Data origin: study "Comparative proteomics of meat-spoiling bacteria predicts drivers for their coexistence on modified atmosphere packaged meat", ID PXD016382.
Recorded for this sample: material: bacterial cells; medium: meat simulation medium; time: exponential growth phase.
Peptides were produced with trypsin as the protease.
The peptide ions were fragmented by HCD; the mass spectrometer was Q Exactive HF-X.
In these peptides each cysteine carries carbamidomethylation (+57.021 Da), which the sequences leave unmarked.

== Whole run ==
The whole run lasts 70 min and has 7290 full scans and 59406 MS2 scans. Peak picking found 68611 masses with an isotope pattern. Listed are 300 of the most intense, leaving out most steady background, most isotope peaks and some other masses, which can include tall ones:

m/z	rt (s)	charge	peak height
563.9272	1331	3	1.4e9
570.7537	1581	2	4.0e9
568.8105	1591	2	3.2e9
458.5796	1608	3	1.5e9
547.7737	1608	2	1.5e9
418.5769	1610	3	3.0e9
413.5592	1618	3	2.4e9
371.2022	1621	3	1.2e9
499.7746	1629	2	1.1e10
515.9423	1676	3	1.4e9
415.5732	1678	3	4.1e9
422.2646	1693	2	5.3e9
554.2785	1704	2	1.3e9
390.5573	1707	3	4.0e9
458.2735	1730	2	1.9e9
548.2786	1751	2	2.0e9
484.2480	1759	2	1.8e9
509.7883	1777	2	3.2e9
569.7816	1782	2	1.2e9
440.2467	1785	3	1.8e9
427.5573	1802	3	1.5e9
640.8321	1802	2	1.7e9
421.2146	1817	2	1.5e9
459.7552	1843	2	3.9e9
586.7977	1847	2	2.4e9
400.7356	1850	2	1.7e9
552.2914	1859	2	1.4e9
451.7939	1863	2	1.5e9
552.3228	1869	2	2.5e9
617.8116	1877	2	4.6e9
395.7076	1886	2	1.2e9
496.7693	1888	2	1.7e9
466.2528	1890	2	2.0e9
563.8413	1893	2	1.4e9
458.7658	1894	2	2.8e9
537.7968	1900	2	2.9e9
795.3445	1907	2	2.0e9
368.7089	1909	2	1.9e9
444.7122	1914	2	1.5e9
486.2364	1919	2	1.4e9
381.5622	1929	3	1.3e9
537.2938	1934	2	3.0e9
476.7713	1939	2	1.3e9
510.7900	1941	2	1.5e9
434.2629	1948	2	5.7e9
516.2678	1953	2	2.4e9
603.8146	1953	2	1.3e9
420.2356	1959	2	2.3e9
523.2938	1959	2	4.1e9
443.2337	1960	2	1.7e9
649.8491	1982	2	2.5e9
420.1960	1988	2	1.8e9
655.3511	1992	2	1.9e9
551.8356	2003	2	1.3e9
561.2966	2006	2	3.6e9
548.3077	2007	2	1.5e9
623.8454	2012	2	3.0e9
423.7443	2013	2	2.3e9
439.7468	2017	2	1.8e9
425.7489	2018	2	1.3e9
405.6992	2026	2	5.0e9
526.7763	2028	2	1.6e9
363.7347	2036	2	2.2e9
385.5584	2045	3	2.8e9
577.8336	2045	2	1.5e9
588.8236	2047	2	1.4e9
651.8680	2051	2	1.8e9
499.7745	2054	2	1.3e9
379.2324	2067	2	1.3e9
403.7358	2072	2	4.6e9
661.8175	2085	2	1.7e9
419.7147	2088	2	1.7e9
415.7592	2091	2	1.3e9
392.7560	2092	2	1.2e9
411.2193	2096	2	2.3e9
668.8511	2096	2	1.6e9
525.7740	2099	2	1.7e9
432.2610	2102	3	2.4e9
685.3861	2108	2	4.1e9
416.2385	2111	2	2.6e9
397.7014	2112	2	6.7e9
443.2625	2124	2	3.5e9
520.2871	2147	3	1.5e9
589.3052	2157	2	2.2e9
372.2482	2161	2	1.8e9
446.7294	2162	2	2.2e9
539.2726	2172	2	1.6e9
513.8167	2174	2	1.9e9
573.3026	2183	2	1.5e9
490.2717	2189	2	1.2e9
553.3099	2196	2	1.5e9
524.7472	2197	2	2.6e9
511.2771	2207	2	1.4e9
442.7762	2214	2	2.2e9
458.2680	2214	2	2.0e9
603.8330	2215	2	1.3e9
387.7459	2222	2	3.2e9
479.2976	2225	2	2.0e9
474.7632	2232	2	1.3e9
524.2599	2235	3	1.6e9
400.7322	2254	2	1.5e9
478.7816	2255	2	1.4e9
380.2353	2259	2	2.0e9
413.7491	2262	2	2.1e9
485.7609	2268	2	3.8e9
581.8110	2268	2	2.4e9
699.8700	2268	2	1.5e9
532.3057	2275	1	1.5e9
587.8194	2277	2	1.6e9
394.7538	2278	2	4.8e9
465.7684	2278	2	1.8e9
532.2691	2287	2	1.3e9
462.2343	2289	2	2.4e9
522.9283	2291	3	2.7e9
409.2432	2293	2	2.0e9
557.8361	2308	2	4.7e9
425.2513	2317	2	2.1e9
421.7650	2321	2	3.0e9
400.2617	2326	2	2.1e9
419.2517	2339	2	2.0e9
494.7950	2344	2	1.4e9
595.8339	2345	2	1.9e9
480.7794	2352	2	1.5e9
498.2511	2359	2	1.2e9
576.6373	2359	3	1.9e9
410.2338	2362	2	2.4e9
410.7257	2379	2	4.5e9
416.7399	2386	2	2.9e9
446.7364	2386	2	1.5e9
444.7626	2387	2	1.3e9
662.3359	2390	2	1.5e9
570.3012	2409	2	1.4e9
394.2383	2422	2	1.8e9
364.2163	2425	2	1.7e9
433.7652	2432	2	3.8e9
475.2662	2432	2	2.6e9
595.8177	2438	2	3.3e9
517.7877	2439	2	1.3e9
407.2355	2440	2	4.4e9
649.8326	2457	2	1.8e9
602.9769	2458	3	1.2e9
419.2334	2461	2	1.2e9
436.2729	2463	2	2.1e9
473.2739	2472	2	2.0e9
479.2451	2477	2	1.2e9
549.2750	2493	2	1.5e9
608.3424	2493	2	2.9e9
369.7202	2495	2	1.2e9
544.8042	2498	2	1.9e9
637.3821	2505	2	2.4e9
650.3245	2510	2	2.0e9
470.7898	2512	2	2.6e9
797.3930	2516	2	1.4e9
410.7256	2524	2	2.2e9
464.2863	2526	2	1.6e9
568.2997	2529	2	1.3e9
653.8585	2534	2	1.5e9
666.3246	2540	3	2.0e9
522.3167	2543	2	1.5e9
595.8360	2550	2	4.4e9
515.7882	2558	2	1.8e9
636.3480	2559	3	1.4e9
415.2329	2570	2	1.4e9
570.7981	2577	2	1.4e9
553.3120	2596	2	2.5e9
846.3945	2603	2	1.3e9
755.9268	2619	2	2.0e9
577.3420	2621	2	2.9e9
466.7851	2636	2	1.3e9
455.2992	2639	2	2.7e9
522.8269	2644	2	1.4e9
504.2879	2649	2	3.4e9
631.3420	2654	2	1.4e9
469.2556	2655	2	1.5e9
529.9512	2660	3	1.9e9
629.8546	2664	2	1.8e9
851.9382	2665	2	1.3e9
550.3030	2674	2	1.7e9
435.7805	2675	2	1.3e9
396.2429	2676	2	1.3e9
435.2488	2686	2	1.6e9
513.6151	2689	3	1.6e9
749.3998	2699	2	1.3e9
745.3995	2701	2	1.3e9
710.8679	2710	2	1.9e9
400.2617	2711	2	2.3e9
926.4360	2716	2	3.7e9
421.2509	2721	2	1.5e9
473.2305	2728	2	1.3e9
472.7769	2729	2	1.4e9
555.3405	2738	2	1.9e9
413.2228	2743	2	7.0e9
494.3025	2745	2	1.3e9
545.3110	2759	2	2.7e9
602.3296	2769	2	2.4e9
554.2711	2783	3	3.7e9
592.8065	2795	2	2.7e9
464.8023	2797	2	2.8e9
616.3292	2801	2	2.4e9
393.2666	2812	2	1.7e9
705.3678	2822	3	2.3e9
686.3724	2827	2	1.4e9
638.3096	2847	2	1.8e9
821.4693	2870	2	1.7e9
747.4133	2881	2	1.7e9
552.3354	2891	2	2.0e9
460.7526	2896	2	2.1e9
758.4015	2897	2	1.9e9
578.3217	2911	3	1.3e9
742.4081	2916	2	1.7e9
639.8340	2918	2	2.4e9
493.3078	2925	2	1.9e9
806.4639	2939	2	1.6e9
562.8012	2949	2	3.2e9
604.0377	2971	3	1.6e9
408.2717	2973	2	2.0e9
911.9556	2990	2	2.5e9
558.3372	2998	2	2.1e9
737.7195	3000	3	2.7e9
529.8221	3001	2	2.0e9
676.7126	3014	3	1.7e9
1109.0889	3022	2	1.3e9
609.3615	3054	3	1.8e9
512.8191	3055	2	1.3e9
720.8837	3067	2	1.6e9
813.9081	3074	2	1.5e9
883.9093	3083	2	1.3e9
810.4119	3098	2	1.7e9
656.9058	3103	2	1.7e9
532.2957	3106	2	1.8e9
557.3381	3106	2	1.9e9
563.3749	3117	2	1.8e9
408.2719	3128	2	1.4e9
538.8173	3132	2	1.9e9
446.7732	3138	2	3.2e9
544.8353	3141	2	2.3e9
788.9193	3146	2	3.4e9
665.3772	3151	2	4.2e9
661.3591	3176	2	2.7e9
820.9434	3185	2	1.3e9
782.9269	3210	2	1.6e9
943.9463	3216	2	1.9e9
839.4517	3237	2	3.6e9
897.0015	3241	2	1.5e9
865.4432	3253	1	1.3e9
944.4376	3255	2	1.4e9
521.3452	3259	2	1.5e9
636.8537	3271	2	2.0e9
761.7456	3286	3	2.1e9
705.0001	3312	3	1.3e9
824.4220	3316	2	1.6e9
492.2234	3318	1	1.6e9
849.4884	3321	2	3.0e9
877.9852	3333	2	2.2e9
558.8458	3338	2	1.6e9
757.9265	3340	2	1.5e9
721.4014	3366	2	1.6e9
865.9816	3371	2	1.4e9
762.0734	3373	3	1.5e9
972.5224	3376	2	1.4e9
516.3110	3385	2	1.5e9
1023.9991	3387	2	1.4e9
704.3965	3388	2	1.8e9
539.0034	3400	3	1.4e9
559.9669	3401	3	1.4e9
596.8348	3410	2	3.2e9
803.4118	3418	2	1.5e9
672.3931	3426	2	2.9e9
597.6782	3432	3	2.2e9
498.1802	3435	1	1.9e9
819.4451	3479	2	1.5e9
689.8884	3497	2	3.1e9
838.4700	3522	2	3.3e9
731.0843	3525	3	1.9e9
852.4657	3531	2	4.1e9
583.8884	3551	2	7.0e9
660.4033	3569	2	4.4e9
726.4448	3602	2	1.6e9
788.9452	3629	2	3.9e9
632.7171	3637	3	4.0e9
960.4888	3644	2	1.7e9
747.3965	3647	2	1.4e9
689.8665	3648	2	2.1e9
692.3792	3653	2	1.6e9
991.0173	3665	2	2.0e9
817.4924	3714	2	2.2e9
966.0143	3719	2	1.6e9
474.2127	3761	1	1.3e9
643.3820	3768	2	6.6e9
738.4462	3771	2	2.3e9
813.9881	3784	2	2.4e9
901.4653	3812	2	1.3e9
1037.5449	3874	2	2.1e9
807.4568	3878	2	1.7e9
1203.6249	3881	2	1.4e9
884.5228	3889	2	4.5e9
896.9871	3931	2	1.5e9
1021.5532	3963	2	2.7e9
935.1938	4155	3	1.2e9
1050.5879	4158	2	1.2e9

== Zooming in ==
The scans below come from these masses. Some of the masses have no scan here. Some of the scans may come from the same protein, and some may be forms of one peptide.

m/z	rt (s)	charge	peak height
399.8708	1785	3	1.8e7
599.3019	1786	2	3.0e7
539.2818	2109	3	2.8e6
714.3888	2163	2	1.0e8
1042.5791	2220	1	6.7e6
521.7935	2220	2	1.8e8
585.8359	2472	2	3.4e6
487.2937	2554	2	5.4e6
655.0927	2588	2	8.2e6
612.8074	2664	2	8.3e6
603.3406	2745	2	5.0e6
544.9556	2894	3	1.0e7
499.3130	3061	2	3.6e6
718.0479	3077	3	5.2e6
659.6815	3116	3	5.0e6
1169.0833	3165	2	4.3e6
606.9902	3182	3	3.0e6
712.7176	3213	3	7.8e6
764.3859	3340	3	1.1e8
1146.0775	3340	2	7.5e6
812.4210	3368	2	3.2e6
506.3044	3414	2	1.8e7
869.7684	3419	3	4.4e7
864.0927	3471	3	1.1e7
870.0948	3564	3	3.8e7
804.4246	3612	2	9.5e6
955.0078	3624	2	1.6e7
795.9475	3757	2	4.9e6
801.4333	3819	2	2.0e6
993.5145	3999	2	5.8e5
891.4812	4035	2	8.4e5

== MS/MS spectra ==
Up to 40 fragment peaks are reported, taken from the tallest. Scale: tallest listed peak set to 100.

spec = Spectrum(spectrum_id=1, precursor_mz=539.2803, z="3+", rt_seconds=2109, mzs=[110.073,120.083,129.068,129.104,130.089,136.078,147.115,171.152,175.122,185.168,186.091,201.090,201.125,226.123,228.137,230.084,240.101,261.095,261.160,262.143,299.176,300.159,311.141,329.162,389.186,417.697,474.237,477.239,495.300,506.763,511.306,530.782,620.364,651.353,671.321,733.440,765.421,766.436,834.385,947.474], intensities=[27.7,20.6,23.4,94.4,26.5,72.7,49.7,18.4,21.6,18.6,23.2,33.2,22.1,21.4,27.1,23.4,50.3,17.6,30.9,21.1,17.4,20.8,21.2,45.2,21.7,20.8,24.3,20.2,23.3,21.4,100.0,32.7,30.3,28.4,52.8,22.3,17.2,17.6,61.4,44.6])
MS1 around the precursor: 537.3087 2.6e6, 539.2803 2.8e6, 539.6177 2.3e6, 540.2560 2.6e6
Peak identities:
| m/z | ion |
|---|---|
| 110.073 | imm(H) |
| 129.104 | y1-H2O |
| 130.089 | y1-NH3 |
| 136.078 | imm(Y) |
| 147.115 | y1 |
| 201.090 | int AE |
| 240.101 | b2-NH3 |
| 300.159 | int AEV |
| 311.141 | b3-NH3 |
| 417.697 | y7²⁺ |
| 474.237 | y8²⁺ |
| 477.239 | y4 |
| 530.782 | y9²⁺ |
| 651.353 | b6-H2O |
| 671.321 | y6 |
| 765.421 | b7-NH3 |
| 834.385 | y7 |
| 947.474 | y8 |
Matches:
1) QQAEVILYGHNSEK, 90%
From: histidine kinase (BTBSAS_70073, A0A1D2LG12)

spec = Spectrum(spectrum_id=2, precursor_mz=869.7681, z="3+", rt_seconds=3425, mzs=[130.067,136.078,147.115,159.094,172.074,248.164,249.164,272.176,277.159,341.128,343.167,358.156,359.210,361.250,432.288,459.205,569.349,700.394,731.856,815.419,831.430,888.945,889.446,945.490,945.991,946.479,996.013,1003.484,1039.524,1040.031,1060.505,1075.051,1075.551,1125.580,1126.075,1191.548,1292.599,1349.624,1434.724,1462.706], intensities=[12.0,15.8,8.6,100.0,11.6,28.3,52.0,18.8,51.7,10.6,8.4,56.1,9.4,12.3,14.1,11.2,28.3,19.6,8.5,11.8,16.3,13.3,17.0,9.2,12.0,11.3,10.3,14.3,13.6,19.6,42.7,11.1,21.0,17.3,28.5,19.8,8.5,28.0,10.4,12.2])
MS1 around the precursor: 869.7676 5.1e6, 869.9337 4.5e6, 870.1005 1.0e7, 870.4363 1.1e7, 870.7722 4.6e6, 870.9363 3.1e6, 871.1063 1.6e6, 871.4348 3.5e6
Peak identities:
| m/z | ion |
|---|---|
| 147.115 | y1 |
| 159.094 | imm(W) |
| 172.074 | b2 |
| 248.164 | y2 |
| 341.128 | b3-NH3 |
| 343.167 | int IDGG |
| 358.156 | b3 |
| 361.250 | y3 |
| 432.288 | y4 |
| 459.205 | b4 |
| 831.430 | y15²⁺ |
| 888.945 | y16²⁺ |
| 889.446 | y16²⁺ 13C |
| 945.490 | y17²⁺ |
| 945.991 | y17²⁺ 13C |
| 996.013 | y18²⁺ |
| 1039.524 | y19²⁺ |
| 1040.031 | y19²⁺ 13C |
| 1075.051 | y20²⁺ |
| 1075.551 | y20²⁺ 13C |
| 1125.580 | y21²⁺ |
| 1126.075 | y21²⁺ 13C |
| 1434.724 | y12 |
Matches:
1) NGWTASTIDGGLSCQFEHTLAITK, 99%
From: Methionine aminopeptidase (mapA, A0A2X0QEF2)
Likely also present: YIIGTMGGMDMPLSPR/2 at m/z 869.94, with y2 272.176, b2 277.159, y3 359.210, y5 569.349, y6 700.394, y7 815.419, y9 1003.484, y10 1060.505, y11 1191.548, y12 1292.599, y13 1349.624, y14 1462.706

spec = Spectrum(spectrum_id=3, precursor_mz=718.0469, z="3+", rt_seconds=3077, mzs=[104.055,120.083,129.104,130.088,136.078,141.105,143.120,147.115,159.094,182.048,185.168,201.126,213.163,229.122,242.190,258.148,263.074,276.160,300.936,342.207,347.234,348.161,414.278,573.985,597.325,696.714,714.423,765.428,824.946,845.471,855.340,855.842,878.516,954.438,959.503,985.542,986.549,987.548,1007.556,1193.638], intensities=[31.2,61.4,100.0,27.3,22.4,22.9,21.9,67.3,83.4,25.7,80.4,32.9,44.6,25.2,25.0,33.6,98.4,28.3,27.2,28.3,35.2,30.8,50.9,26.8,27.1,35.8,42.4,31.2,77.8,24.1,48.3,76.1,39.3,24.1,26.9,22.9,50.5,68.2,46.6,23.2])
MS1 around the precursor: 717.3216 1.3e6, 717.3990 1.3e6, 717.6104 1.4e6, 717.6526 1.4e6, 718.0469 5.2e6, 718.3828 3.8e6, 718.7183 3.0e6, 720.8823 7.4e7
Peak identities:
| m/z | ion |
|---|---|
| 104.055 | imm(M) |
| 120.083 | imm(F) |
| 129.104 | y1-H2O |
| 130.088 | y1-NH3 |
| 147.115 | y1 |
| 159.094 | imm(W) |
| 201.126 | int VT |
| 229.122 | int ID |
| 242.190 | int IK |
| 258.148 | y2-H2O |
| 263.074 | b2 |
| 276.160 | y2 |
| 348.161 | a3 |
| 597.325 | y9²⁺ |
| 696.714 | prec-CH4SO³⁺ |
| 765.428 | y6 |
| 824.946 | y14²⁺ |
| 878.516 | y7 |
| 959.503 | b9 |
| 1007.556 | y8 |
| 1193.638 | y9 |
Matches:
1) DM[+15.9949]IKPGVTTWEIDKFVEK, 90%
From: Methionine aminopeptidase (mapA, A0A2X0QEF2)

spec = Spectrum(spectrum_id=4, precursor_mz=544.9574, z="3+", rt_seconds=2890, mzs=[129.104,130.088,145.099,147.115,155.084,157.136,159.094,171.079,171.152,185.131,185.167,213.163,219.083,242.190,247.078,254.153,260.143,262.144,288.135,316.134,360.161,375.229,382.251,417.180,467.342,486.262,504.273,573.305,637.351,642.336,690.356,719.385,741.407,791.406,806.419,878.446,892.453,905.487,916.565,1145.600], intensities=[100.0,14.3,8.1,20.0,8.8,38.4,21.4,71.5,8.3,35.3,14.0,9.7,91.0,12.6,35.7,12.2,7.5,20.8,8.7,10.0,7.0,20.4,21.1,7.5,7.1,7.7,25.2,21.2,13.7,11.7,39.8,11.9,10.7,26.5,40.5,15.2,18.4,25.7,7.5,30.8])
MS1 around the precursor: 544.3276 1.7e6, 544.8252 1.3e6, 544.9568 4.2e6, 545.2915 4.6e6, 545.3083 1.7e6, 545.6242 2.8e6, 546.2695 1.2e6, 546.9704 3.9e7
Peak identities:
| m/z | ion |
|---|---|
| 129.104 | y1-H2O |
| 130.088 | y1-NH3 |
| 147.115 | y1 |
| 155.084 | int PG |
| 159.094 | imm(W) |
| 219.083 | a2 |
| 242.190 | int IK |
| 247.078 | b2 |
| 254.153 | int PGV |
| 262.144 | y2 |
| 316.134 | int WE |
| 360.161 | b3 |
| 375.229 | y3 |
| 382.251 | int KPGV |
| 417.180 | int TWE |
| 486.262 | y4-H2O |
| 504.273 | y4 |
| 573.305 | y10²⁺ |
| 637.351 | y11²⁺ |
| 642.336 | b6 |
| 690.356 | y5 |
| 741.407 | b7 |
| 791.406 | y6 |
| 892.453 | y7 |
| 1145.600 | y10 |
Matches:
1) DMIKPGVTTWEIDK, 99%
From: Methionine aminopeptidase (mapA, A0A2X0QEF2)

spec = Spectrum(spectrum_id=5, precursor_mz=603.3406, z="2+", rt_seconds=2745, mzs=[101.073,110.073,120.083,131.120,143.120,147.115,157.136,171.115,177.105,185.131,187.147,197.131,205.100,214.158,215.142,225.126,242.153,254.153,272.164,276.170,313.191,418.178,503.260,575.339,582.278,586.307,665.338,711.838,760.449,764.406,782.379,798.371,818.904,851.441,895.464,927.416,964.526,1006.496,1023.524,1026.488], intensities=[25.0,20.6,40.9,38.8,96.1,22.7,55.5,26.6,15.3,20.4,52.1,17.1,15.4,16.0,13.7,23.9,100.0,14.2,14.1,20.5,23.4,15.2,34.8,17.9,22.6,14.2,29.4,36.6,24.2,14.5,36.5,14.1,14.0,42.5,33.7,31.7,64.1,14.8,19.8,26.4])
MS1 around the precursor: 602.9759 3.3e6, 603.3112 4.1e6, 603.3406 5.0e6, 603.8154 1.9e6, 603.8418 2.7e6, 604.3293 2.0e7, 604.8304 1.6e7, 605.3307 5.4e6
Peak identities:
| m/z | ion |
|---|---|
| 101.073 | imm(Q) |
| 147.115 | y1 |
| 214.158 | a2 |
| 225.126 | b2-NH3 |
| 242.153 | b2 |
| 418.178 | int SGCL |
| 665.338 | y6 |
| 764.406 | y7 |
| 851.441 | y8 |
| 964.526 | y9 |
Matches:
1) LQLSVSGCLTK, 99%
From: Bacteriocin immunity protein (CNY62_01410, A0A291BVE8)
Likely also present: GITISTAHVEYETETR/3 at m/z 602.98, with b2 171.115, b3 272.164, y2 276.170, y6 798.371, y7 927.416, y8 1026.488

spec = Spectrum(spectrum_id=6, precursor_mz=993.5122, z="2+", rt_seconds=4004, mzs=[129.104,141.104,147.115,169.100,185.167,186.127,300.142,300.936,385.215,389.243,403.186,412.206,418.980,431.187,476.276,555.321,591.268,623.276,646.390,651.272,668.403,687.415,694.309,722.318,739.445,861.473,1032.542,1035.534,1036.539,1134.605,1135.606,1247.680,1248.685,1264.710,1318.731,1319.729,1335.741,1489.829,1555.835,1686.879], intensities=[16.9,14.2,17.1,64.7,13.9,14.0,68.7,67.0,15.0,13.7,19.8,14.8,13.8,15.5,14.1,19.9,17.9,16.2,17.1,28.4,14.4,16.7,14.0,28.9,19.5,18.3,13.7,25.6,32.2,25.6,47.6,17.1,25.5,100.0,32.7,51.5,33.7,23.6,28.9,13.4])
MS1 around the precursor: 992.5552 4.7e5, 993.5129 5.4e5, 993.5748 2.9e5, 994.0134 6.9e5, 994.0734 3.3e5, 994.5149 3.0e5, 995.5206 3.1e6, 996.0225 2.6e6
Peak identities:
| m/z | ion |
|---|---|
| 129.104 | y1-H2O |
| 141.104 | a2 |
| 147.115 | y1 |
| 169.100 | b2 |
| 300.142 | b3 |
| 389.243 | y3 |
| 403.186 | a4 |
| 431.187 | b4 |
| 623.276 | a6 |
| 651.272 | b6 |
| 687.415 | y6 |
| 1247.680 | y11-NH3 |
| 1248.685 | y11-NH3 13C |
| 1264.710 | y11 |
| 1318.731 | y12-NH3 |
| 1319.729 | y12-NH3 13C |
| 1335.741 | y12 |
| 1555.835 | y14 |
| 1686.879 | y15 |
Matches:
1) PAMMGYAPFYAVNALLEK, 90%
From: acetyl-CoA C-acetyltransferase (mevB, A0A1D2KQ86)

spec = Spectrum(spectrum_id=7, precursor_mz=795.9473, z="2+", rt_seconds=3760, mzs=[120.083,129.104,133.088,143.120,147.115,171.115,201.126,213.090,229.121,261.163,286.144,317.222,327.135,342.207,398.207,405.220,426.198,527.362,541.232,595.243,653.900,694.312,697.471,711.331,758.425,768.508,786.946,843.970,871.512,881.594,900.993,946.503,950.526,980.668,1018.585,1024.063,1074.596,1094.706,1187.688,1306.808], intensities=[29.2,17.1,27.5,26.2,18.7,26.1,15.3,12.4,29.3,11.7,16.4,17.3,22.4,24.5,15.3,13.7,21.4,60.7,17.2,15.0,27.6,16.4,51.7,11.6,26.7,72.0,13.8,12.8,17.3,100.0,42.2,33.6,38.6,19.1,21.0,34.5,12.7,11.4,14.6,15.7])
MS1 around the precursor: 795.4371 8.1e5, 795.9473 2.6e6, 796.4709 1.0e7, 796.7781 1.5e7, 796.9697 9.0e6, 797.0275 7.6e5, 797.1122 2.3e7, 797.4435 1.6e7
Peak identities:
| m/z | ion |
|---|---|
| 120.083 | imm(F) |
| 171.115 | a2 |
| 758.425 | y7 |
| 786.946 | prec-H2O²⁺ |
| 871.512 | y8 |
| 1018.585 | y9 |
Matches:
1) TPLNFFIGGQILDR, 60%
From: Putative endonuclease Z1 domain-containing protein (CNY62_12600, A0A1D2LAA9), if the peptide is right

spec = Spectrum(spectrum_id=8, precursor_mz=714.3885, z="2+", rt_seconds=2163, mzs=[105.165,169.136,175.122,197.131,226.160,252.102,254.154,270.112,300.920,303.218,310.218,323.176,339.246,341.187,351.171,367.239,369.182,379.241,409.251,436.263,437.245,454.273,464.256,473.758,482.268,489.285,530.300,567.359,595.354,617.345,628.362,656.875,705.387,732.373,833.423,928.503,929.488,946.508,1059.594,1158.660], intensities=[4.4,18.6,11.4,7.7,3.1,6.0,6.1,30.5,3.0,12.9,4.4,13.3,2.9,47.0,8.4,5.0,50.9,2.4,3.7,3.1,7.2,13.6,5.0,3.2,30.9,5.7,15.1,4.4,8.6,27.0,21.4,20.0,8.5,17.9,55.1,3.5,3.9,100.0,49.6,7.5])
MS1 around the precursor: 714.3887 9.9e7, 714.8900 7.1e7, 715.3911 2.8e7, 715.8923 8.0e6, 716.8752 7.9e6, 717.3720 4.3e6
Peak identities:
| m/z | ion |
|---|---|
| 169.136 | int PV-CO |
| 175.122 | y1 |
| 197.131 | int PV |
| 252.102 | b3-H2O |
| 254.154 | int GPV |
| 270.112 | b3 |
| 303.218 | y2 |
| 310.218 | int PVI |
| 341.187 | a4 |
| 351.171 | b4-H2O |
| 367.239 | int GPVI |
| 369.182 | b4 |
| 454.273 | a5 |
| 464.256 | b5-H2O |
| 473.758 | y8²⁺ |
| 482.268 | b5 |
| 489.285 | y4 |
| 530.300 | y9²⁺ |
| 567.359 | a6 |
| 595.354 | b6 |
| 617.345 | y5 |
| 628.362 | y11²⁺ |
| 656.875 | y12²⁺ |
| 705.387 | prec-H2O²⁺ |
| 732.373 | y6 |
| 833.423 | y7 |
| 928.503 | y8-H2O |
| 929.488 | y8-NH3 |
| 946.508 | y8 |
| 1059.594 | y9 |
| 1158.660 | y10 |
Matches:
1) DGPVILTDQGEKR, 99%
From: Methionine aminopeptidase (mapA, A0A2X0QEF2)

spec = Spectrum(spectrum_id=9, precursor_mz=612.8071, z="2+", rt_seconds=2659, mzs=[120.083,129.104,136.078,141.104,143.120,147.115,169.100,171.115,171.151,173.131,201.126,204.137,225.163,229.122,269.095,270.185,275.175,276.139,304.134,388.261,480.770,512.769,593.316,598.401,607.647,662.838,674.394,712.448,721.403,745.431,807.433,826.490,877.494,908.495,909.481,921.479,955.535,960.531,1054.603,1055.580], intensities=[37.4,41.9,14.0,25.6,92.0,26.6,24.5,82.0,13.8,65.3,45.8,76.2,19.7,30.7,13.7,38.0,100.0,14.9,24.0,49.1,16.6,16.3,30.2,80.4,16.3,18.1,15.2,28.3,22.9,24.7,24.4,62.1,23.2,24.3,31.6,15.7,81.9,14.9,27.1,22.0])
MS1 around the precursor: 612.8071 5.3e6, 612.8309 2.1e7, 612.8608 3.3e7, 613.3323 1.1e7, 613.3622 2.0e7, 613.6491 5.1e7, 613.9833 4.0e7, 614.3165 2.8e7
Peak identities: no assignments
Matches: none found

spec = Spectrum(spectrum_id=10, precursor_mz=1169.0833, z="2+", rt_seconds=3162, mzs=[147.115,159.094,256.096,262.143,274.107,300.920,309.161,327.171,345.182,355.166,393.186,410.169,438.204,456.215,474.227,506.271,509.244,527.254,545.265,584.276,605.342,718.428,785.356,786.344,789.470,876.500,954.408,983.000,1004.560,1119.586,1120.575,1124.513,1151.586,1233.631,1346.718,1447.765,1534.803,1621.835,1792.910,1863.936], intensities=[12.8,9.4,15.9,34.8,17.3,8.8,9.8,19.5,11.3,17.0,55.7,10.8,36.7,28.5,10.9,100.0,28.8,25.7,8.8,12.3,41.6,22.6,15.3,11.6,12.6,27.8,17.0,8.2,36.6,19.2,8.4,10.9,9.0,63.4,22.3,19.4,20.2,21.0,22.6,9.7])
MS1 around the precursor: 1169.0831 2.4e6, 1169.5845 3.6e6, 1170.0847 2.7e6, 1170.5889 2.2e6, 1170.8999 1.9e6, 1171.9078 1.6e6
Peak identities:
| m/z | ion |
|---|---|
| 147.115 | y1 |
| 256.096 | b3-H2O |
| 262.143 | y2 |
| 274.107 | b3 |
| 345.182 | int GSVT |
| 355.166 | b4-H2O |
| 393.186 | y3 |
| 456.215 | b5-H2O |
| 474.227 | b5 |
| 506.271 | y4 |
| 527.254 | b6-H2O |
| 545.265 | b6 |
| 584.276 | b7-H2O |
| 605.342 | y5 |
| 718.428 | y6 |
| 785.356 | b9-H2O |
| 786.344 | b9-NH3 |
| 789.470 | y7 |
| 876.500 | y8 |
| 983.000 | y20²⁺ |
| 1004.560 | y10 |
| 1119.586 | y11 |
| 1233.631 | y12 |
| 1346.718 | y13 |
| 1447.765 | y14 |
| 1534.803 | y15 |
| 1621.835 | y16 |
| 1792.910 | y18 |
| 1863.936 | y19 |
Matches:
1) EGSVTAGNSSTINDGASALVLMDK, 99%
From: acetyl-CoA C-acetyltransferase (mevB, A0A1D2KQ86)

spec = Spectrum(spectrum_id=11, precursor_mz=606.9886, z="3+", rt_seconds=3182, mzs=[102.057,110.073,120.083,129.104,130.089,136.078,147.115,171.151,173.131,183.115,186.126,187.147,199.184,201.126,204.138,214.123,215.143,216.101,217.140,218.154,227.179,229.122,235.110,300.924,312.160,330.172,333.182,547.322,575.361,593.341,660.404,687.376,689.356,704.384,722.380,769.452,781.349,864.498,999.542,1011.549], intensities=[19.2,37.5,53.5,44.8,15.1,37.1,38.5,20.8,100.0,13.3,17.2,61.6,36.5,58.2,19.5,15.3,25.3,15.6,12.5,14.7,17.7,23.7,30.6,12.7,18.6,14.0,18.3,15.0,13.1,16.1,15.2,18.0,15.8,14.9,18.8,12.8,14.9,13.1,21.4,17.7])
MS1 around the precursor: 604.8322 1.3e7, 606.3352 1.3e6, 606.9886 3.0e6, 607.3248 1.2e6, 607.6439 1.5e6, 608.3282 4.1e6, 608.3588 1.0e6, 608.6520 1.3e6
Peak identities:
| m/z | ion |
|---|---|
| 110.073 | imm(H) |
| 120.083 | imm(F) |
| 136.078 | imm(Y) |
| 147.115 | y1 |
| 201.126 | a2 |
| 229.122 | b2 |
| 312.160 | b3-H2O |
| 330.172 | b3 |
| 687.376 | y6 |
Matches:
1) LDTLLFEHYPELSNK, 90%
From: Putative endonuclease Z1 domain-containing protein (CNY62_12600, A0A1D2LAA9)

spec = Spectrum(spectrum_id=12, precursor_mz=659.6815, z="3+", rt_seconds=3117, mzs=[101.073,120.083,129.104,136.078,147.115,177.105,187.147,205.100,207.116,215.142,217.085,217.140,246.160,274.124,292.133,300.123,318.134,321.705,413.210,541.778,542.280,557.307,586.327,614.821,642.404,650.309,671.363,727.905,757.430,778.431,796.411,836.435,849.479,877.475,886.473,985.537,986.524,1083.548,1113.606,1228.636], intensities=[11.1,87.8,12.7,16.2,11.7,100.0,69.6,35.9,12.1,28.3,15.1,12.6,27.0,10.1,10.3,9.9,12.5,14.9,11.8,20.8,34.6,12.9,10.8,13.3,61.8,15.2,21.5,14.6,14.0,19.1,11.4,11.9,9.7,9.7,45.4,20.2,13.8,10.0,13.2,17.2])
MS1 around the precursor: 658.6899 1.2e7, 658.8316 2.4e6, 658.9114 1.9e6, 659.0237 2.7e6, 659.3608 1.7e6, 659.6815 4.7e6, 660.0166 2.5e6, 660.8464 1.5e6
Peak identities:
| m/z | ion |
|---|---|
| 120.083 | imm(F) |
| 129.104 | y1-H2O |
| 147.115 | y1 |
| 177.105 | a2 |
| 187.147 | int TL-CO |
| 205.100 | b2 |
| 215.142 | int TL |
| 217.085 | int SE |
| 274.124 | b3-H2O |
| 292.133 | b3 |
| 300.123 | int SET-H2O |
| 318.134 | int SET |
| 321.705 | y5²⁺ |
| 557.307 | y10²⁺ |
| 614.821 | y11²⁺ |
| 642.404 | y5 |
| 671.363 | y12²⁺ |
| 727.905 | y13²⁺ |
| 757.430 | y6 |
| 778.431 | y14²⁺ |
| 886.473 | y7 |
| 985.537 | y8 |
| 1113.606 | y10 |
| 1228.636 | y11 |
Matches:
1) GFSETLLDGAVEDPELRK as its M+1 isotope, 99%
From: histidine kinase (BTBSAS_70073, A0A1D2LG12)

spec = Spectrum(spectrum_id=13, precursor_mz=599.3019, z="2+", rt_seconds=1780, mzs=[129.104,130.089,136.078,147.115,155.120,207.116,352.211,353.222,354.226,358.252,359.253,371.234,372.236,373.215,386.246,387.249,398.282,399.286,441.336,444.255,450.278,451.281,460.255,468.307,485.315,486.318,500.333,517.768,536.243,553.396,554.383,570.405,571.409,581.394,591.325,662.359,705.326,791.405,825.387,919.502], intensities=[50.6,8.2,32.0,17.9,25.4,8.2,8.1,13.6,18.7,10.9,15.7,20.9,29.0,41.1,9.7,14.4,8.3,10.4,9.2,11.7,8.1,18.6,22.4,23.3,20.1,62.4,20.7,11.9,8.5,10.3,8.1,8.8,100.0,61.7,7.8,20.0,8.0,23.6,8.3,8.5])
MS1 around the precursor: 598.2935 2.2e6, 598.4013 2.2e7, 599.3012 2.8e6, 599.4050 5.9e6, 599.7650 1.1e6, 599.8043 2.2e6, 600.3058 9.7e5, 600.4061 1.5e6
Peak identities:
| m/z | ion |
|---|---|
| 129.104 | y1-H2O |
| 130.089 | y1-NH3 |
| 136.078 | imm(Y) |
| 147.115 | y1 |
| 373.215 | y3 |
| 444.255 | y4 |
| 460.255 | y8²⁺ |
| 517.768 | y9²⁺ |
| 536.243 | b4 |
| 591.325 | y5 |
| 662.359 | y6 |
| 791.405 | y7 |
| 825.387 | b7 |
| 919.502 | y8 |
Matches:
1) YDKEAFAPEK, 99%
From: acetyl-CoA C-acetyltransferase (mevB, A0A1D2KQ86)

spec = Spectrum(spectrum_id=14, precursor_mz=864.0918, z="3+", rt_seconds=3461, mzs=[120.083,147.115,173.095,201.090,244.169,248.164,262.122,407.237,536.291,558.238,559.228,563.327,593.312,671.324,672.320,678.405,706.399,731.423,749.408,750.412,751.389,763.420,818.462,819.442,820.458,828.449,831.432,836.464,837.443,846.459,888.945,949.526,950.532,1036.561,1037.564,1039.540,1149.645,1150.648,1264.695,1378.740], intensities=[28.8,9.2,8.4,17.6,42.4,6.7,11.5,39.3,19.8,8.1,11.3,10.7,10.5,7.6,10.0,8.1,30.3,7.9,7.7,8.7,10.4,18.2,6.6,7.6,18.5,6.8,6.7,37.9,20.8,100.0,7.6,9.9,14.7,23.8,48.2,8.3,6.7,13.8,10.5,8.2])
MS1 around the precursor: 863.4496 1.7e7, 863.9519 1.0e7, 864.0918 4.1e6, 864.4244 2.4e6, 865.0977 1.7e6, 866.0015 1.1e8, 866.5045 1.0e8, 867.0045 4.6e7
Peak identities:
| m/z | ion |
|---|---|
| 120.083 | imm(F) |
| 147.115 | y1 |
| 248.164 | y2 |
| 831.432 | y15²⁺ |
| 888.945 | y16²⁺ |
Matches:
1) N[-17.0265]GWTASTIDGGLSCQFEHTLAITK, 30%
From: Methionine aminopeptidase (mapA, A0A2X0QEF2), if the peptide is right

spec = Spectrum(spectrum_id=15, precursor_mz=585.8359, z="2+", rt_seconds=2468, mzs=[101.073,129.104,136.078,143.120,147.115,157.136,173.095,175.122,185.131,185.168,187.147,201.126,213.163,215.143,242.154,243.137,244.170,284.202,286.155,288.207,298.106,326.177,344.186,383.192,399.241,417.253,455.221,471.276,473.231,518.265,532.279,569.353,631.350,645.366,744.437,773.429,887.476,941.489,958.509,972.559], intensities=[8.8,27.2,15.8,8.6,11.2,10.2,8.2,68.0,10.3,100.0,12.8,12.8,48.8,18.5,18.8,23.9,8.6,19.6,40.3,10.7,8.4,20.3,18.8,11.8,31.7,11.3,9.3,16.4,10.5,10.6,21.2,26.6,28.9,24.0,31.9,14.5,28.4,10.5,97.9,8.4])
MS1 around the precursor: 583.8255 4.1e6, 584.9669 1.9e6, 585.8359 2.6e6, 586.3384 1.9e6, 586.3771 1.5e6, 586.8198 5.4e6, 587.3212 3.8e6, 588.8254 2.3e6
Peak identities:
| m/z | ion |
|---|---|
| 101.073 | imm(Q) |
| 157.136 | int IA-CO |
| 175.122 | y1 |
| 185.131 | int IA |
| 185.168 | a2 |
| 213.163 | b2 |
| 215.143 | int EI-CO |
| 242.154 | int QI |
| 243.137 | int EI |
| 284.202 | b3 |
| 288.207 | y2 |
| 399.241 | y3-H2O |
| 417.253 | y3 |
| 532.279 | y4 |
| 645.366 | y5 |
| 773.429 | y6 |
| 887.476 | y7 |
| 941.489 | y8-NH3 |
| 958.509 | y8 |
Matches:
1) VIANQIDEIR, 99%
From: Putative endonuclease Z1 domain-containing protein (CNY62_12600, A0A1D2LAA9)

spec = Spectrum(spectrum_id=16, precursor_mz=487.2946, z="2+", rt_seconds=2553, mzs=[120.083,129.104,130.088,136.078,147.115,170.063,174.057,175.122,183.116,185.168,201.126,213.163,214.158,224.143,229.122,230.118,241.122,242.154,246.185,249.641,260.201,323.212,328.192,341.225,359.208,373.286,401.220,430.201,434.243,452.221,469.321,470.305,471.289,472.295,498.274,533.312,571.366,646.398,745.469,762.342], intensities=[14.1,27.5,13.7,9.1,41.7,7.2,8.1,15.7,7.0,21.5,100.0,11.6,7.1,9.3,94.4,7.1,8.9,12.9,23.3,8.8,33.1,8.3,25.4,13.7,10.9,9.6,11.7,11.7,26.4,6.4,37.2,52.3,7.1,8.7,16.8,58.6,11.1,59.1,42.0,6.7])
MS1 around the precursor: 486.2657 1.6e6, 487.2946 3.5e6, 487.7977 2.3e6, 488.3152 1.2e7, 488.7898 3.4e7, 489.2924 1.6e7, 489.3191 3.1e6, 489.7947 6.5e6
Peak identities:
| m/z | ion |
|---|---|
| 175.122 | y1 |
| 185.168 | int IV-CO |
| 201.126 | a2 |
| 213.163 | int IV |
| 229.122 | b2 |
| 328.192 | b3 |
| 434.243 | y4 |
| 533.312 | y5 |
| 646.398 | y6 |
| 745.469 | y7 |
Matches:
1) DIVIVSTAR, 99%
From: acetyl-CoA C-acetyltransferase (mevB, A0A1D2KQ86)

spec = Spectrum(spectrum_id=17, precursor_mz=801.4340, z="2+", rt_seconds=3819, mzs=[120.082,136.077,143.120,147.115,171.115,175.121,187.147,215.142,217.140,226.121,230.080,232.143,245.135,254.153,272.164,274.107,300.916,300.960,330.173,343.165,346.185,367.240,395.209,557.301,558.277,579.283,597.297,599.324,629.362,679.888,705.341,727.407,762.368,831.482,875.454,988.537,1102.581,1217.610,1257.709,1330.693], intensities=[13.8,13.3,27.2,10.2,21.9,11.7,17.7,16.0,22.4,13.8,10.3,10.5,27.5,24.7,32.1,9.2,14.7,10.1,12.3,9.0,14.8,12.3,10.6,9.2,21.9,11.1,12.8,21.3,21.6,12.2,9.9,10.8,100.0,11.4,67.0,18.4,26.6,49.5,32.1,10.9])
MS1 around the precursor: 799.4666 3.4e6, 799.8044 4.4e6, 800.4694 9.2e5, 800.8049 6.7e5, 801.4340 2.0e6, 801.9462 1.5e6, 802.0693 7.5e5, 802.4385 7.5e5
Peak identities:
| m/z | ion |
|---|---|
| 120.082 | imm(F) |
| 136.077 | imm(Y) |
| 143.120 | a2 |
| 171.115 | b2 |
| 175.121 | y1 |
| 187.147 | int IT-CO |
| 215.142 | int IT |
| 230.080 | int DN |
| 232.143 | y2 |
| 254.153 | b3-H2O |
| 272.164 | b3 |
| 330.173 | int TID |
| 343.165 | int IDN |
| 367.240 | b4-H2O |
| 395.209 | y3 |
| 558.277 | y4 |
| 597.297 | b6-NH3 |
| 705.341 | y5 |
| 727.407 | b7 |
| 762.368 | y6 |
| 875.454 | y7 |
| 988.537 | y8 |
| 1102.581 | y9 |
| 1217.610 | y10 |
| 1330.693 | y11 |
Matches:
1) GITIDNLIGFYYGR, 99%
From: Putative endonuclease Z1 domain-containing protein (CNY62_12600, A0A1D2LAA9)

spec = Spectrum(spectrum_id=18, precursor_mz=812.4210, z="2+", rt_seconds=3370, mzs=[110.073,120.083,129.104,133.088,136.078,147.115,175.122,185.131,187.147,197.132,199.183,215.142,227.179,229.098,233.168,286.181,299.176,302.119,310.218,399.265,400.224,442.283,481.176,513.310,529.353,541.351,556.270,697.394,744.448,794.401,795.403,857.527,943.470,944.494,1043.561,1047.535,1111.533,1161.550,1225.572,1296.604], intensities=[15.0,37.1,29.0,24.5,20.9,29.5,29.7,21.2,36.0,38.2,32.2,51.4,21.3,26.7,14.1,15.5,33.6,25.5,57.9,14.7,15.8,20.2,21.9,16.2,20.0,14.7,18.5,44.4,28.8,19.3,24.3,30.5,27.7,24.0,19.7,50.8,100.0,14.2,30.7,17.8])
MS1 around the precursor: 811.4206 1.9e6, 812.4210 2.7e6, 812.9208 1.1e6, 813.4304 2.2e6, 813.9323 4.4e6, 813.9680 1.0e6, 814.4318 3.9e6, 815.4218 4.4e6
Peak identities:
| m/z | ion |
|---|---|
| 120.083 | imm(F) |
| 129.104 | y1-H2O |
| 147.115 | y1 |
| 187.147 | a2 |
| 197.132 | b2-H2O |
| 215.142 | b2 |
| 286.181 | int TLA |
| 299.176 | int LAN |
| 310.218 | b3-H2O |
| 399.265 | b4 |
| 400.224 | int TLAN |
| 513.310 | b5 |
| 556.270 | y9²⁺ |
| 1047.535 | y9-CH4SO |
| 1111.533 | y9 |
| 1225.572 | y10 |
| 1296.604 | y11 |
Matches:
1) ITLANPAM[+15.9949]FELMEK, 55%
2) ITLANPAMFELM[+15.9949]EK, 35%
The peaks do not settle the modification site.
From: histidine kinase (BTBSAS_70073, A0A1D2LG12)

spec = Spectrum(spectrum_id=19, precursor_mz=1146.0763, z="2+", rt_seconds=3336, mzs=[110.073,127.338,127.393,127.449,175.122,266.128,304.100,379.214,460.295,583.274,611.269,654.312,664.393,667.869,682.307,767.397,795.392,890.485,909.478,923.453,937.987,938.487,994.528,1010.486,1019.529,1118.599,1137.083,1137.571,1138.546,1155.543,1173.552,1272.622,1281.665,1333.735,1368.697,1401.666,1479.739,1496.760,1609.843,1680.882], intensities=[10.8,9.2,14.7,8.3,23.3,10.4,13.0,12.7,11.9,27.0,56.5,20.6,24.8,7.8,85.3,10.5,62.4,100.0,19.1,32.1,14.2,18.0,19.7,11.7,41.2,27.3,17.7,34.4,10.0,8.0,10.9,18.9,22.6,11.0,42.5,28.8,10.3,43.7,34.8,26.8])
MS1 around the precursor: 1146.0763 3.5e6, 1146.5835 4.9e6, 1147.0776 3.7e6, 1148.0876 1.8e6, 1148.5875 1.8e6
Peak identities:
| m/z | ion |
|---|---|
| 110.073 | imm(H) |
| 175.122 | y1 |
| 266.128 | int GHA |
| 304.100 | b3 |
| 379.214 | int IGHA |
| 460.295 | y4 |
| 583.274 | a6 |
| 611.269 | b6 |
| 654.312 | a7 |
| 664.393 | y6 |
| 682.307 | b7 |
| 767.397 | a8 |
| 795.392 | b8 |
| 890.485 | y8 |
| 909.478 | y16²⁺ |
| 923.453 | b9 |
| 937.987 | y17²⁺ |
| 938.487 | y17²⁺ 13C |
| 994.528 | y18²⁺ |
| 1010.486 | b10 |
| 1019.529 | y9 |
| 1118.599 | y10 |
| 1137.571 | prec-NH3²⁺ |
| 1155.543 | b11-H2O |
| 1173.552 | b11 |
| 1272.622 | b12 |
| 1281.665 | y11 |
| 1368.697 | y12 |
| 1401.666 | b13 |
| 1479.739 | y13-NH3 |
| 1496.760 | y13 |
| 1609.843 | y14 |
| 1680.882 | y15 |
Matches:
1) MGDIGHAIQSYVEPEGFSVVR, 99%
From: Methionine aminopeptidase (mapA, A0A2X0QEF2)

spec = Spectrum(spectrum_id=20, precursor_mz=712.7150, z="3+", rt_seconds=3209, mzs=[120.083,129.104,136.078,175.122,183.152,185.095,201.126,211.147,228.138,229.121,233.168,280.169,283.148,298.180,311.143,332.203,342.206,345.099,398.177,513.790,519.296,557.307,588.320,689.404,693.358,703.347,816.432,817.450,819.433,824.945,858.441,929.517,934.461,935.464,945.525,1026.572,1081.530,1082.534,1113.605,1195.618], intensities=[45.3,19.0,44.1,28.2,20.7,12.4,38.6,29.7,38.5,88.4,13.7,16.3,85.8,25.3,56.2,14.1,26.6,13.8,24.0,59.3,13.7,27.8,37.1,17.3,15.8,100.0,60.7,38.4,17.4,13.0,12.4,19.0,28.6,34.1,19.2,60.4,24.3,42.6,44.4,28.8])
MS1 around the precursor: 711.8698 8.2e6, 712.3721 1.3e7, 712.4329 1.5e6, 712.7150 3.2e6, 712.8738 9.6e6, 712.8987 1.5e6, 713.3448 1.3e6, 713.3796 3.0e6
Peak identities:
| m/z | ion |
|---|---|
| 120.083 | imm(F) |
| 588.320 | y9-H2O²⁺ |
| 816.432 | y14-NH3²⁺ |
| 824.945 | y14²⁺ |
| 945.525 | y16²⁺ |
Matches:
1) DMIKPGVTTWEIDKFVEK, 60%
From: Methionine aminopeptidase (mapA, A0A2X0QEF2), if the peptide is right

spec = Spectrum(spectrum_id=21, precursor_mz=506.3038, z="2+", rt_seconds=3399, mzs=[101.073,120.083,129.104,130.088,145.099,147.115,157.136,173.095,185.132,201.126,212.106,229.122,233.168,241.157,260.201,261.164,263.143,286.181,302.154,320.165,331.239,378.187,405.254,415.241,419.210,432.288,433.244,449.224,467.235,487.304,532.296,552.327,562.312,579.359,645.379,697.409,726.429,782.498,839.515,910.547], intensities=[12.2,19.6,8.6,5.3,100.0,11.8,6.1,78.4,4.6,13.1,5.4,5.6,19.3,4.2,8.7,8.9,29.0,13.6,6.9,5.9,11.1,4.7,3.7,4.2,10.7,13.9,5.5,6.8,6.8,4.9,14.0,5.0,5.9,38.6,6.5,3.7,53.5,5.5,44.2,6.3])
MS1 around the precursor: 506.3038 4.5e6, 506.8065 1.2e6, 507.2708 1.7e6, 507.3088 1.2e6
Peak identities:
| m/z | ion |
|---|---|
| 120.083 | imm(F) |
| 129.104 | y1-H2O |
| 130.088 | y1-NH3 |
| 145.099 | a2 |
| 147.115 | y1 |
| 157.136 | int AL-CO |
| 173.095 | b2 |
| 185.132 | int AL |
| 233.168 | int LF-CO |
| 260.201 | y2 |
| 261.164 | int LF |
| 286.181 | b3 |
| 302.154 | int FTA-H2O |
| 320.165 | int FTA |
| 331.239 | y3 |
| 415.241 | b4-H2O |
| 432.288 | y4 |
| 467.235 | int FFTA |
| 562.312 | b5-H2O |
| 579.359 | y5 |
| 726.429 | y6 |
| 839.515 | y7 |
| 910.547 | y8 |
Matches:
1) TALFFTALK, 99%
From: Putative endonuclease Z1 domain-containing protein (CNY62_12600, A0A1D2LAA9)

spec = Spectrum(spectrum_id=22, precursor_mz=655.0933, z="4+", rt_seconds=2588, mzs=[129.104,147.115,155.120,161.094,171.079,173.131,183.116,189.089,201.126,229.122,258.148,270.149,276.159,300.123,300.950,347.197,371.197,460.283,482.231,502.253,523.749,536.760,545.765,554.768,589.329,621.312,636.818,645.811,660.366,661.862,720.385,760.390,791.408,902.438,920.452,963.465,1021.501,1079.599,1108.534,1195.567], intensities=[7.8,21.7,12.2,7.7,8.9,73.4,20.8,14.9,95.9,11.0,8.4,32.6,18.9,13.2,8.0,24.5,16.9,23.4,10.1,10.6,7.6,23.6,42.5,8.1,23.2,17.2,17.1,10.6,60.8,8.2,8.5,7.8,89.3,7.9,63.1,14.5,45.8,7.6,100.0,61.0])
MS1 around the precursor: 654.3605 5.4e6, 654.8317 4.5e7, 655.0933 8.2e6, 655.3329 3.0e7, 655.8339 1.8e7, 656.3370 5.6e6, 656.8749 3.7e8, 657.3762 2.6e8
Peak identities:
| m/z | ion |
|---|---|
| 129.104 | y1-H2O |
| 147.115 | y1 |
| 621.312 | y6 |
| 661.862 | b14²⁺ |
| 720.385 | y7 |
| 963.465 | y9 |
Matches:
1) QAAIHAGIPHSAPAMTVNEVCGSGLK as its M+1 isotope, 60%
From: acetyl-CoA C-acetyltransferase (mevB, A0A1D2KQ86), if the peptide is right

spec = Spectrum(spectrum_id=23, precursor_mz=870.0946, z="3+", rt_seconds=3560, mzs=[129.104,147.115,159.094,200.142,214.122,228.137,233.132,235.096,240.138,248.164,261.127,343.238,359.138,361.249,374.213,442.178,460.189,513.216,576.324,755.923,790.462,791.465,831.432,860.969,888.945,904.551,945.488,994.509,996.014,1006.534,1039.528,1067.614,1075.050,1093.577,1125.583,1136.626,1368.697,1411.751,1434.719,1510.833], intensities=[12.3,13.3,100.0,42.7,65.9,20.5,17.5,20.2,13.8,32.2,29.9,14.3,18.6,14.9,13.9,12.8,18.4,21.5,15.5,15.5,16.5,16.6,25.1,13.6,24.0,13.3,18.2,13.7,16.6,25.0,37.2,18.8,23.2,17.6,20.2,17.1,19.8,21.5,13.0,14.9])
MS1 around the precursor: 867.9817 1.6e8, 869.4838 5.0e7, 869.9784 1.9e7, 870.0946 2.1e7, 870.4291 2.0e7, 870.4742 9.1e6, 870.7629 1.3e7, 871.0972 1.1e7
Relative to scan 2, the neutral mass is about 0.98 Da heavier. Recurring here: scan 2's y3, y12, y15²⁺, y16²⁺, y17²⁺, y18²⁺, y19²⁺ and y20²⁺. Moved by the same mass: scan 2's b3 to 359.138, b4 to 460.189.
Peak identities:
| m/z | ion |
|---|---|
| 129.104 | y1-H2O |
| 147.115 | y1 |
| 159.094 | imm(W) |
| 228.137 | int GGL |
| 248.164 | y2 |
| 343.238 | y3-H2O |
| 359.138 | b3 |
| 361.249 | y3 |
| 442.178 | b4-H2O |
| 460.189 | b4 |
| 513.216 | b5-H2O |
| 831.432 | y15²⁺ |
| 888.945 | y16²⁺ |
| 945.488 | y17²⁺ |
| 996.014 | y18²⁺ |
| 1039.528 | y19²⁺ |
| 1075.050 | y20²⁺ |
| 1434.719 | y12 |
Matches:
1) N[+0.9840]GWTASTIDGGLSCQFEHTLAITK, 90%
From: Methionine aminopeptidase (mapA, A0A2X0QEF2)

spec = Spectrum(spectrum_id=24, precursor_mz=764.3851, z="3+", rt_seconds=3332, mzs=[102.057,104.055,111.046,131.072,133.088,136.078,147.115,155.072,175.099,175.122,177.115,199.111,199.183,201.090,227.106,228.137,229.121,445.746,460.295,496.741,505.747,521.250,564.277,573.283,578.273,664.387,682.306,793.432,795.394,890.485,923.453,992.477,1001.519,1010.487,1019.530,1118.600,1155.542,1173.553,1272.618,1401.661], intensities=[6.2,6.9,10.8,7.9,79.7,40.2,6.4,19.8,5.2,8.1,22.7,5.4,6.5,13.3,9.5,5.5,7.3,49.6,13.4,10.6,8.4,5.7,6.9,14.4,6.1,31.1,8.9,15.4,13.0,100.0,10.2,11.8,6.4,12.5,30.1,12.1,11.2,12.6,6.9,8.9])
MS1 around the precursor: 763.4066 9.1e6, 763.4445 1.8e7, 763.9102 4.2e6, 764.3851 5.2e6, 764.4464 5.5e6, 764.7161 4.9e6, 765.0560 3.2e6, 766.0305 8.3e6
Same neutral mass as scan 19, in a different charge state and at about the same time. Recurring here: scan 19's b12, b13, y1, y4, y6, y8, y9 and y10.
Peak identities:
| m/z | ion |
|---|---|
| 102.057 | imm(E) |
| 104.055 | imm(M) |
| 136.078 | imm(Y) |
| 175.122 | y1 |
| 199.111 | int EP-CO |
| 227.106 | int EP |
| 229.121 | int DI |
| 445.746 | y8²⁺ |
| 460.295 | y4 |
| 496.741 | b10-H2O²⁺ |
| 505.747 | b10²⁺ |
| 578.273 | b11-H2O²⁺ |
| 664.387 | y6 |
| 682.306 | b7 |
| 793.432 | y7 |
| 795.394 | b8 |
| 890.485 | y8 |
| 923.453 | b9 |
| 992.477 | b10-H2O |
| 1001.519 | y9-H2O |
| 1010.487 | b10 |
| 1019.530 | y9 |
| 1118.600 | y10 |
| 1155.542 | b11-H2O |
| 1173.553 | b11 |
| 1272.618 | b12 |
| 1401.661 | b13 |
Matches:
1) MGDIGHAIQSYVEPEGFSVVR, 99%
From: Methionine aminopeptidase (mapA, A0A2X0QEF2)

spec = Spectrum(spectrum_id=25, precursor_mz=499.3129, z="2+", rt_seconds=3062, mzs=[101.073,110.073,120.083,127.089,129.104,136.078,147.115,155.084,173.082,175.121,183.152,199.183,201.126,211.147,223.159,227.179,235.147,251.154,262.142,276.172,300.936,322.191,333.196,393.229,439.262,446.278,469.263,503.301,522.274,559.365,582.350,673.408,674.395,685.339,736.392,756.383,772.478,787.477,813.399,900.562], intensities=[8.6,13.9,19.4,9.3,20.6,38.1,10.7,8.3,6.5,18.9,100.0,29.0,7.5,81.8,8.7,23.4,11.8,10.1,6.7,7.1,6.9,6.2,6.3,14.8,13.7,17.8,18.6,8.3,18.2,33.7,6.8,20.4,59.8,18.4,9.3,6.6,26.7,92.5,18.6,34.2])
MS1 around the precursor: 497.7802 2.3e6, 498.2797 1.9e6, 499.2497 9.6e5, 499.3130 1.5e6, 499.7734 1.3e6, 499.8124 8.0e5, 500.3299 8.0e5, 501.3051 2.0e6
Peak identities:
| m/z | ion |
|---|---|
| 175.121 | y1 |
| 183.152 | a2 |
| 199.183 | int LI-CO |
| 201.126 | int VT |
| 211.147 | b2 |
| 227.179 | int LI |
| 276.172 | y2 |
| 439.262 | b4 |
| 446.278 | y4 |
| 559.365 | y5 |
| 674.395 | y6 |
| 787.477 | y7 |
| 900.562 | y8 |
Matches:
1) PLIDIAVTR, 99%
From: Putative endonuclease Z1 domain-containing protein (CNY62_12600, A0A1D2LAA9)

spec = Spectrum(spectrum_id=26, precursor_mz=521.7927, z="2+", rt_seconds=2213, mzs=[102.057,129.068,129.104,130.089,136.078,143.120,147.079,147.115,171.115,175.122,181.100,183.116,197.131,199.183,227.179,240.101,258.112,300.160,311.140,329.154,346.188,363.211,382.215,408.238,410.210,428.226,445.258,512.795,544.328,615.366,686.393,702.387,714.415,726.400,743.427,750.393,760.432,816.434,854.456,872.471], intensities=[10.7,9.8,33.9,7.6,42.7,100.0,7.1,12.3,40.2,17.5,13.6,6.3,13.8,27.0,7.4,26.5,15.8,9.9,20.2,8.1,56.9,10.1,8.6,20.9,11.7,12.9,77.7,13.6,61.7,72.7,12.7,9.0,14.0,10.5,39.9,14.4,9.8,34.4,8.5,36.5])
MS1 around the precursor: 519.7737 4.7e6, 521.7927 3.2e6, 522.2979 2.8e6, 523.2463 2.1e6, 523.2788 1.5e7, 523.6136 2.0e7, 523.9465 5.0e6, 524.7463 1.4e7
Peak identities:
| m/z | ion |
|---|---|
| 102.057 | imm(E) |
| 143.120 | a2 |
| 171.115 | b2 |
| 175.122 | y1 |
| 240.101 | int EQ-H2O |
| 258.112 | int EQ |
| 300.160 | b3 |
| 346.188 | y3 |
| 410.210 | b4-H2O |
| 445.258 | y4 |
| 544.328 | y5 |
| 615.366 | y6 |
| 726.400 | y7-NH3 |
| 743.427 | y7 |
| 854.456 | y8-H2O |
| 872.471 | y8 |
Matches:
1) GIEQAVVGNR, 99%
From: Methionine aminopeptidase (mapA, A0A2X0QEF2)

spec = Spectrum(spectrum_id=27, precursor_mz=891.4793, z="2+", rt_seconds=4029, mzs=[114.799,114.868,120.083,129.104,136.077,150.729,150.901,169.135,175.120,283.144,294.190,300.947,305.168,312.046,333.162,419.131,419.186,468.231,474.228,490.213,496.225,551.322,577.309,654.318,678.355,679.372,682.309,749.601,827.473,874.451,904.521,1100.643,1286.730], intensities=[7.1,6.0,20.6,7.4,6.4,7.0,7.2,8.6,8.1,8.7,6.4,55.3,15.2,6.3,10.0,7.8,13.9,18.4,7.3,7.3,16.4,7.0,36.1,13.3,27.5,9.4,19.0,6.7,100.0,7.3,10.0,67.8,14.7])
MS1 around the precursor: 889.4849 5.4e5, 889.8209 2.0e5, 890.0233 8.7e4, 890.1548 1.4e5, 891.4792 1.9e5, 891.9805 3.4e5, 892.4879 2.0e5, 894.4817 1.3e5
Peak identities:
| m/z | ion |
|---|---|
| 120.083 | imm(F) |
| 129.104 | y1-H2O |
| 136.077 | imm(Y) |
| 294.190 | y2 |
| 333.162 | b4 |
| 468.231 | a5 |
| 496.225 | b5 |
| 577.309 | y5 |
| 678.355 | y6 |
| 682.309 | b6 |
| 904.521 | y8 |
| 1100.643 | y10 |
| 1286.730 | y11 |
Matches:
1) GGAFYWPVLITPADFK, 90%
From: Putative endonuclease Z1 domain-containing protein (CNY62_12600, A0A1D2LAA9)

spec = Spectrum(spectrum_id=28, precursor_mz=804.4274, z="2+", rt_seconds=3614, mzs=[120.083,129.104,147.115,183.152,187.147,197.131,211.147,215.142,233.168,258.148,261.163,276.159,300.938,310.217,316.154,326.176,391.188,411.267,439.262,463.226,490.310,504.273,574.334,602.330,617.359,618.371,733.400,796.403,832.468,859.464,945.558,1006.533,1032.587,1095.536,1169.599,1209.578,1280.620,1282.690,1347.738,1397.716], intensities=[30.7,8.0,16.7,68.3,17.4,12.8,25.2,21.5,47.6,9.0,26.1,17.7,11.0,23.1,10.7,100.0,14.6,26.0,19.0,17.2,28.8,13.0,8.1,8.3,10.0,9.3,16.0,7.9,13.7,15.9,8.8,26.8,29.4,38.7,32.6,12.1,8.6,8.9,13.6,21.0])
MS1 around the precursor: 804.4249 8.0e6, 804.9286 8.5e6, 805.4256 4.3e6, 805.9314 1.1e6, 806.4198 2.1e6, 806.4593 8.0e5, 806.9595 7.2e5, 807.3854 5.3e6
Peak identities:
| m/z | ion |
|---|---|
| 120.083 | imm(F) |
| 129.104 | y1-H2O |
| 147.115 | y1 |
| 187.147 | a2 |
| 197.131 | b2-H2O |
| 215.142 | b2 |
| 258.148 | y2-H2O |
| 276.159 | y2 |
| 310.217 | b3-H2O |
| 796.403 | y6 |
| 1095.536 | y9 |
| 1209.578 | y10 |
| 1280.620 | y11 |
Matches:
1) ITLANPAMFELMEK, 99%
From: histidine kinase (BTBSAS_70073, A0A1D2LG12)
Likely also present: FLSDISLVDQPFVK/2 at m/z 804.45, with b2 261.163, b4 463.226, y4 490.310, y5 618.371, y6 733.400, y7 832.468, y8 945.558, y9 1032.587, y12 1347.738

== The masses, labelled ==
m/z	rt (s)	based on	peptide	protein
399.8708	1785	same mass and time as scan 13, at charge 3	YDKEAFAPEK	mevB
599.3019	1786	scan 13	YDKEAFAPEK	mevB
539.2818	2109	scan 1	QQAEVILYGHNSEK	histidine kinase (A0A1D2LG12)
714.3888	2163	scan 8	DGPVILTDQGEKR	mapA
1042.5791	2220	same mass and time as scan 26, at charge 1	GIEQAVVGNR	mapA
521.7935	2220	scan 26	GIEQAVVGNR	mapA
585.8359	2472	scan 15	VIANQIDEIR	Putative endonuclease Z1 domain-containing protein (A0A1D2LAA9)
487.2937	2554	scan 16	DIVIVSTAR	mevB
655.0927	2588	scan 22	QAAIHAGIPHSAPAMTVNEVCGSGLK as its M+1 isotope (uncertain)	mevB, if the peptide is right
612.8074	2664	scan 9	no label	-
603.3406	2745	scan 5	LQLSVSGCLTK	Bacteriocin immunity protein (A0A291BVE8)
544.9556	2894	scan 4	DMIKPGVTTWEIDK	mapA
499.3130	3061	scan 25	PLIDIAVTR	Putative endonuclease Z1 domain-containing protein (A0A1D2LAA9)
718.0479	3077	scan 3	DM[+15.9949]IKPGVTTWEIDKFVEK	mapA
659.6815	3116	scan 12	GFSETLLDGAVEDPELRK as its M+1 isotope	histidine kinase (A0A1D2LG12)
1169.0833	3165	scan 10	EGSVTAGNSSTINDGASALVLMDK	mevB
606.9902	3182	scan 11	LDTLLFEHYPELSNK	Putative endonuclease Z1 domain-containing protein (A0A1D2LAA9)
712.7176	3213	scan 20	DMIKPGVTTWEIDKFVEK (uncertain)	mapA, if the peptide is right
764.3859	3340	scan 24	MGDIGHAIQSYVEPEGFSVVR	mapA
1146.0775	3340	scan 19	MGDIGHAIQSYVEPEGFSVVR	mapA
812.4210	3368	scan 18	ITLANPAM[+15.9949]FELMEK (site uncertain)	histidine kinase (A0A1D2LG12)
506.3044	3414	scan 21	TALFFTALK	Putative endonuclease Z1 domain-containing protein (A0A1D2LAA9)
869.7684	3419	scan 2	NGWTASTIDGGLSCQFEHTLAITK	mapA
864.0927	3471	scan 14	N[-17.0265]GWTASTIDGGLSCQFEHTLAITK (only a guess)	mapA, if the peptide is right
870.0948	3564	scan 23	N[+0.9840]GWTASTIDGGLSCQFEHTLAITK	mapA
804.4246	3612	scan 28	ITLANPAMFELMEK	histidine kinase (A0A1D2LG12)
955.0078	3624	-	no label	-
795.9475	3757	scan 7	TPLNFFIGGQILDR (uncertain)	Putative endonuclease Z1 domain-containing protein (A0A1D2LAA9), if the peptide is right
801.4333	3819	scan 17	GITIDNLIGFYYGR	Putative endonuclease Z1 domain-containing protein (A0A1D2LAA9)
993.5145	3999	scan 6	PAMMGYAPFYAVNALLEK	mevB
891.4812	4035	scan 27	GGAFYWPVLITPADFK	Putative endonuclease Z1 domain-containing protein (A0A1D2LAA9)

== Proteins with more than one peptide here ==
- Scans 1, 12, 18 and 28: 3 peptides of histidine kinase (BTBSAS_70073, A0A1D2LG12). These scans cover residues 275-288, 318-331 and 388-405 of its 595 residues.
- Scans 2, 3, 4, 8, 19, 23, 24 and 26: 6 peptides of Methionine aminopeptidase (mapA, A0A2X0QEF2). These scans cover residues 32-49, 136-166 and 219-255 of its 255 residues. Scans 14 and 20 may belong here too.
- Scans 6, 10, 13 and 16: 4 peptides of acetyl-CoA C-acetyltransferase (mevB, A0A1D2KQ86). These scans cover residues 3-11, 128-137, 234-257 and 281-298 of its 388 residues. Scan 22 may belong here too.
- Scans 11, 15, 17, 21, 25 and 27: 6 peptides of Putative endonuclease Z1 domain-containing protein (CNY62_12600, A0A1D2LAA9). These scans cover residues 9-17, 143-157, 186-195, 444-457, 478-486 and 704-719 of its 730 residues. Scan 7 may belong here too.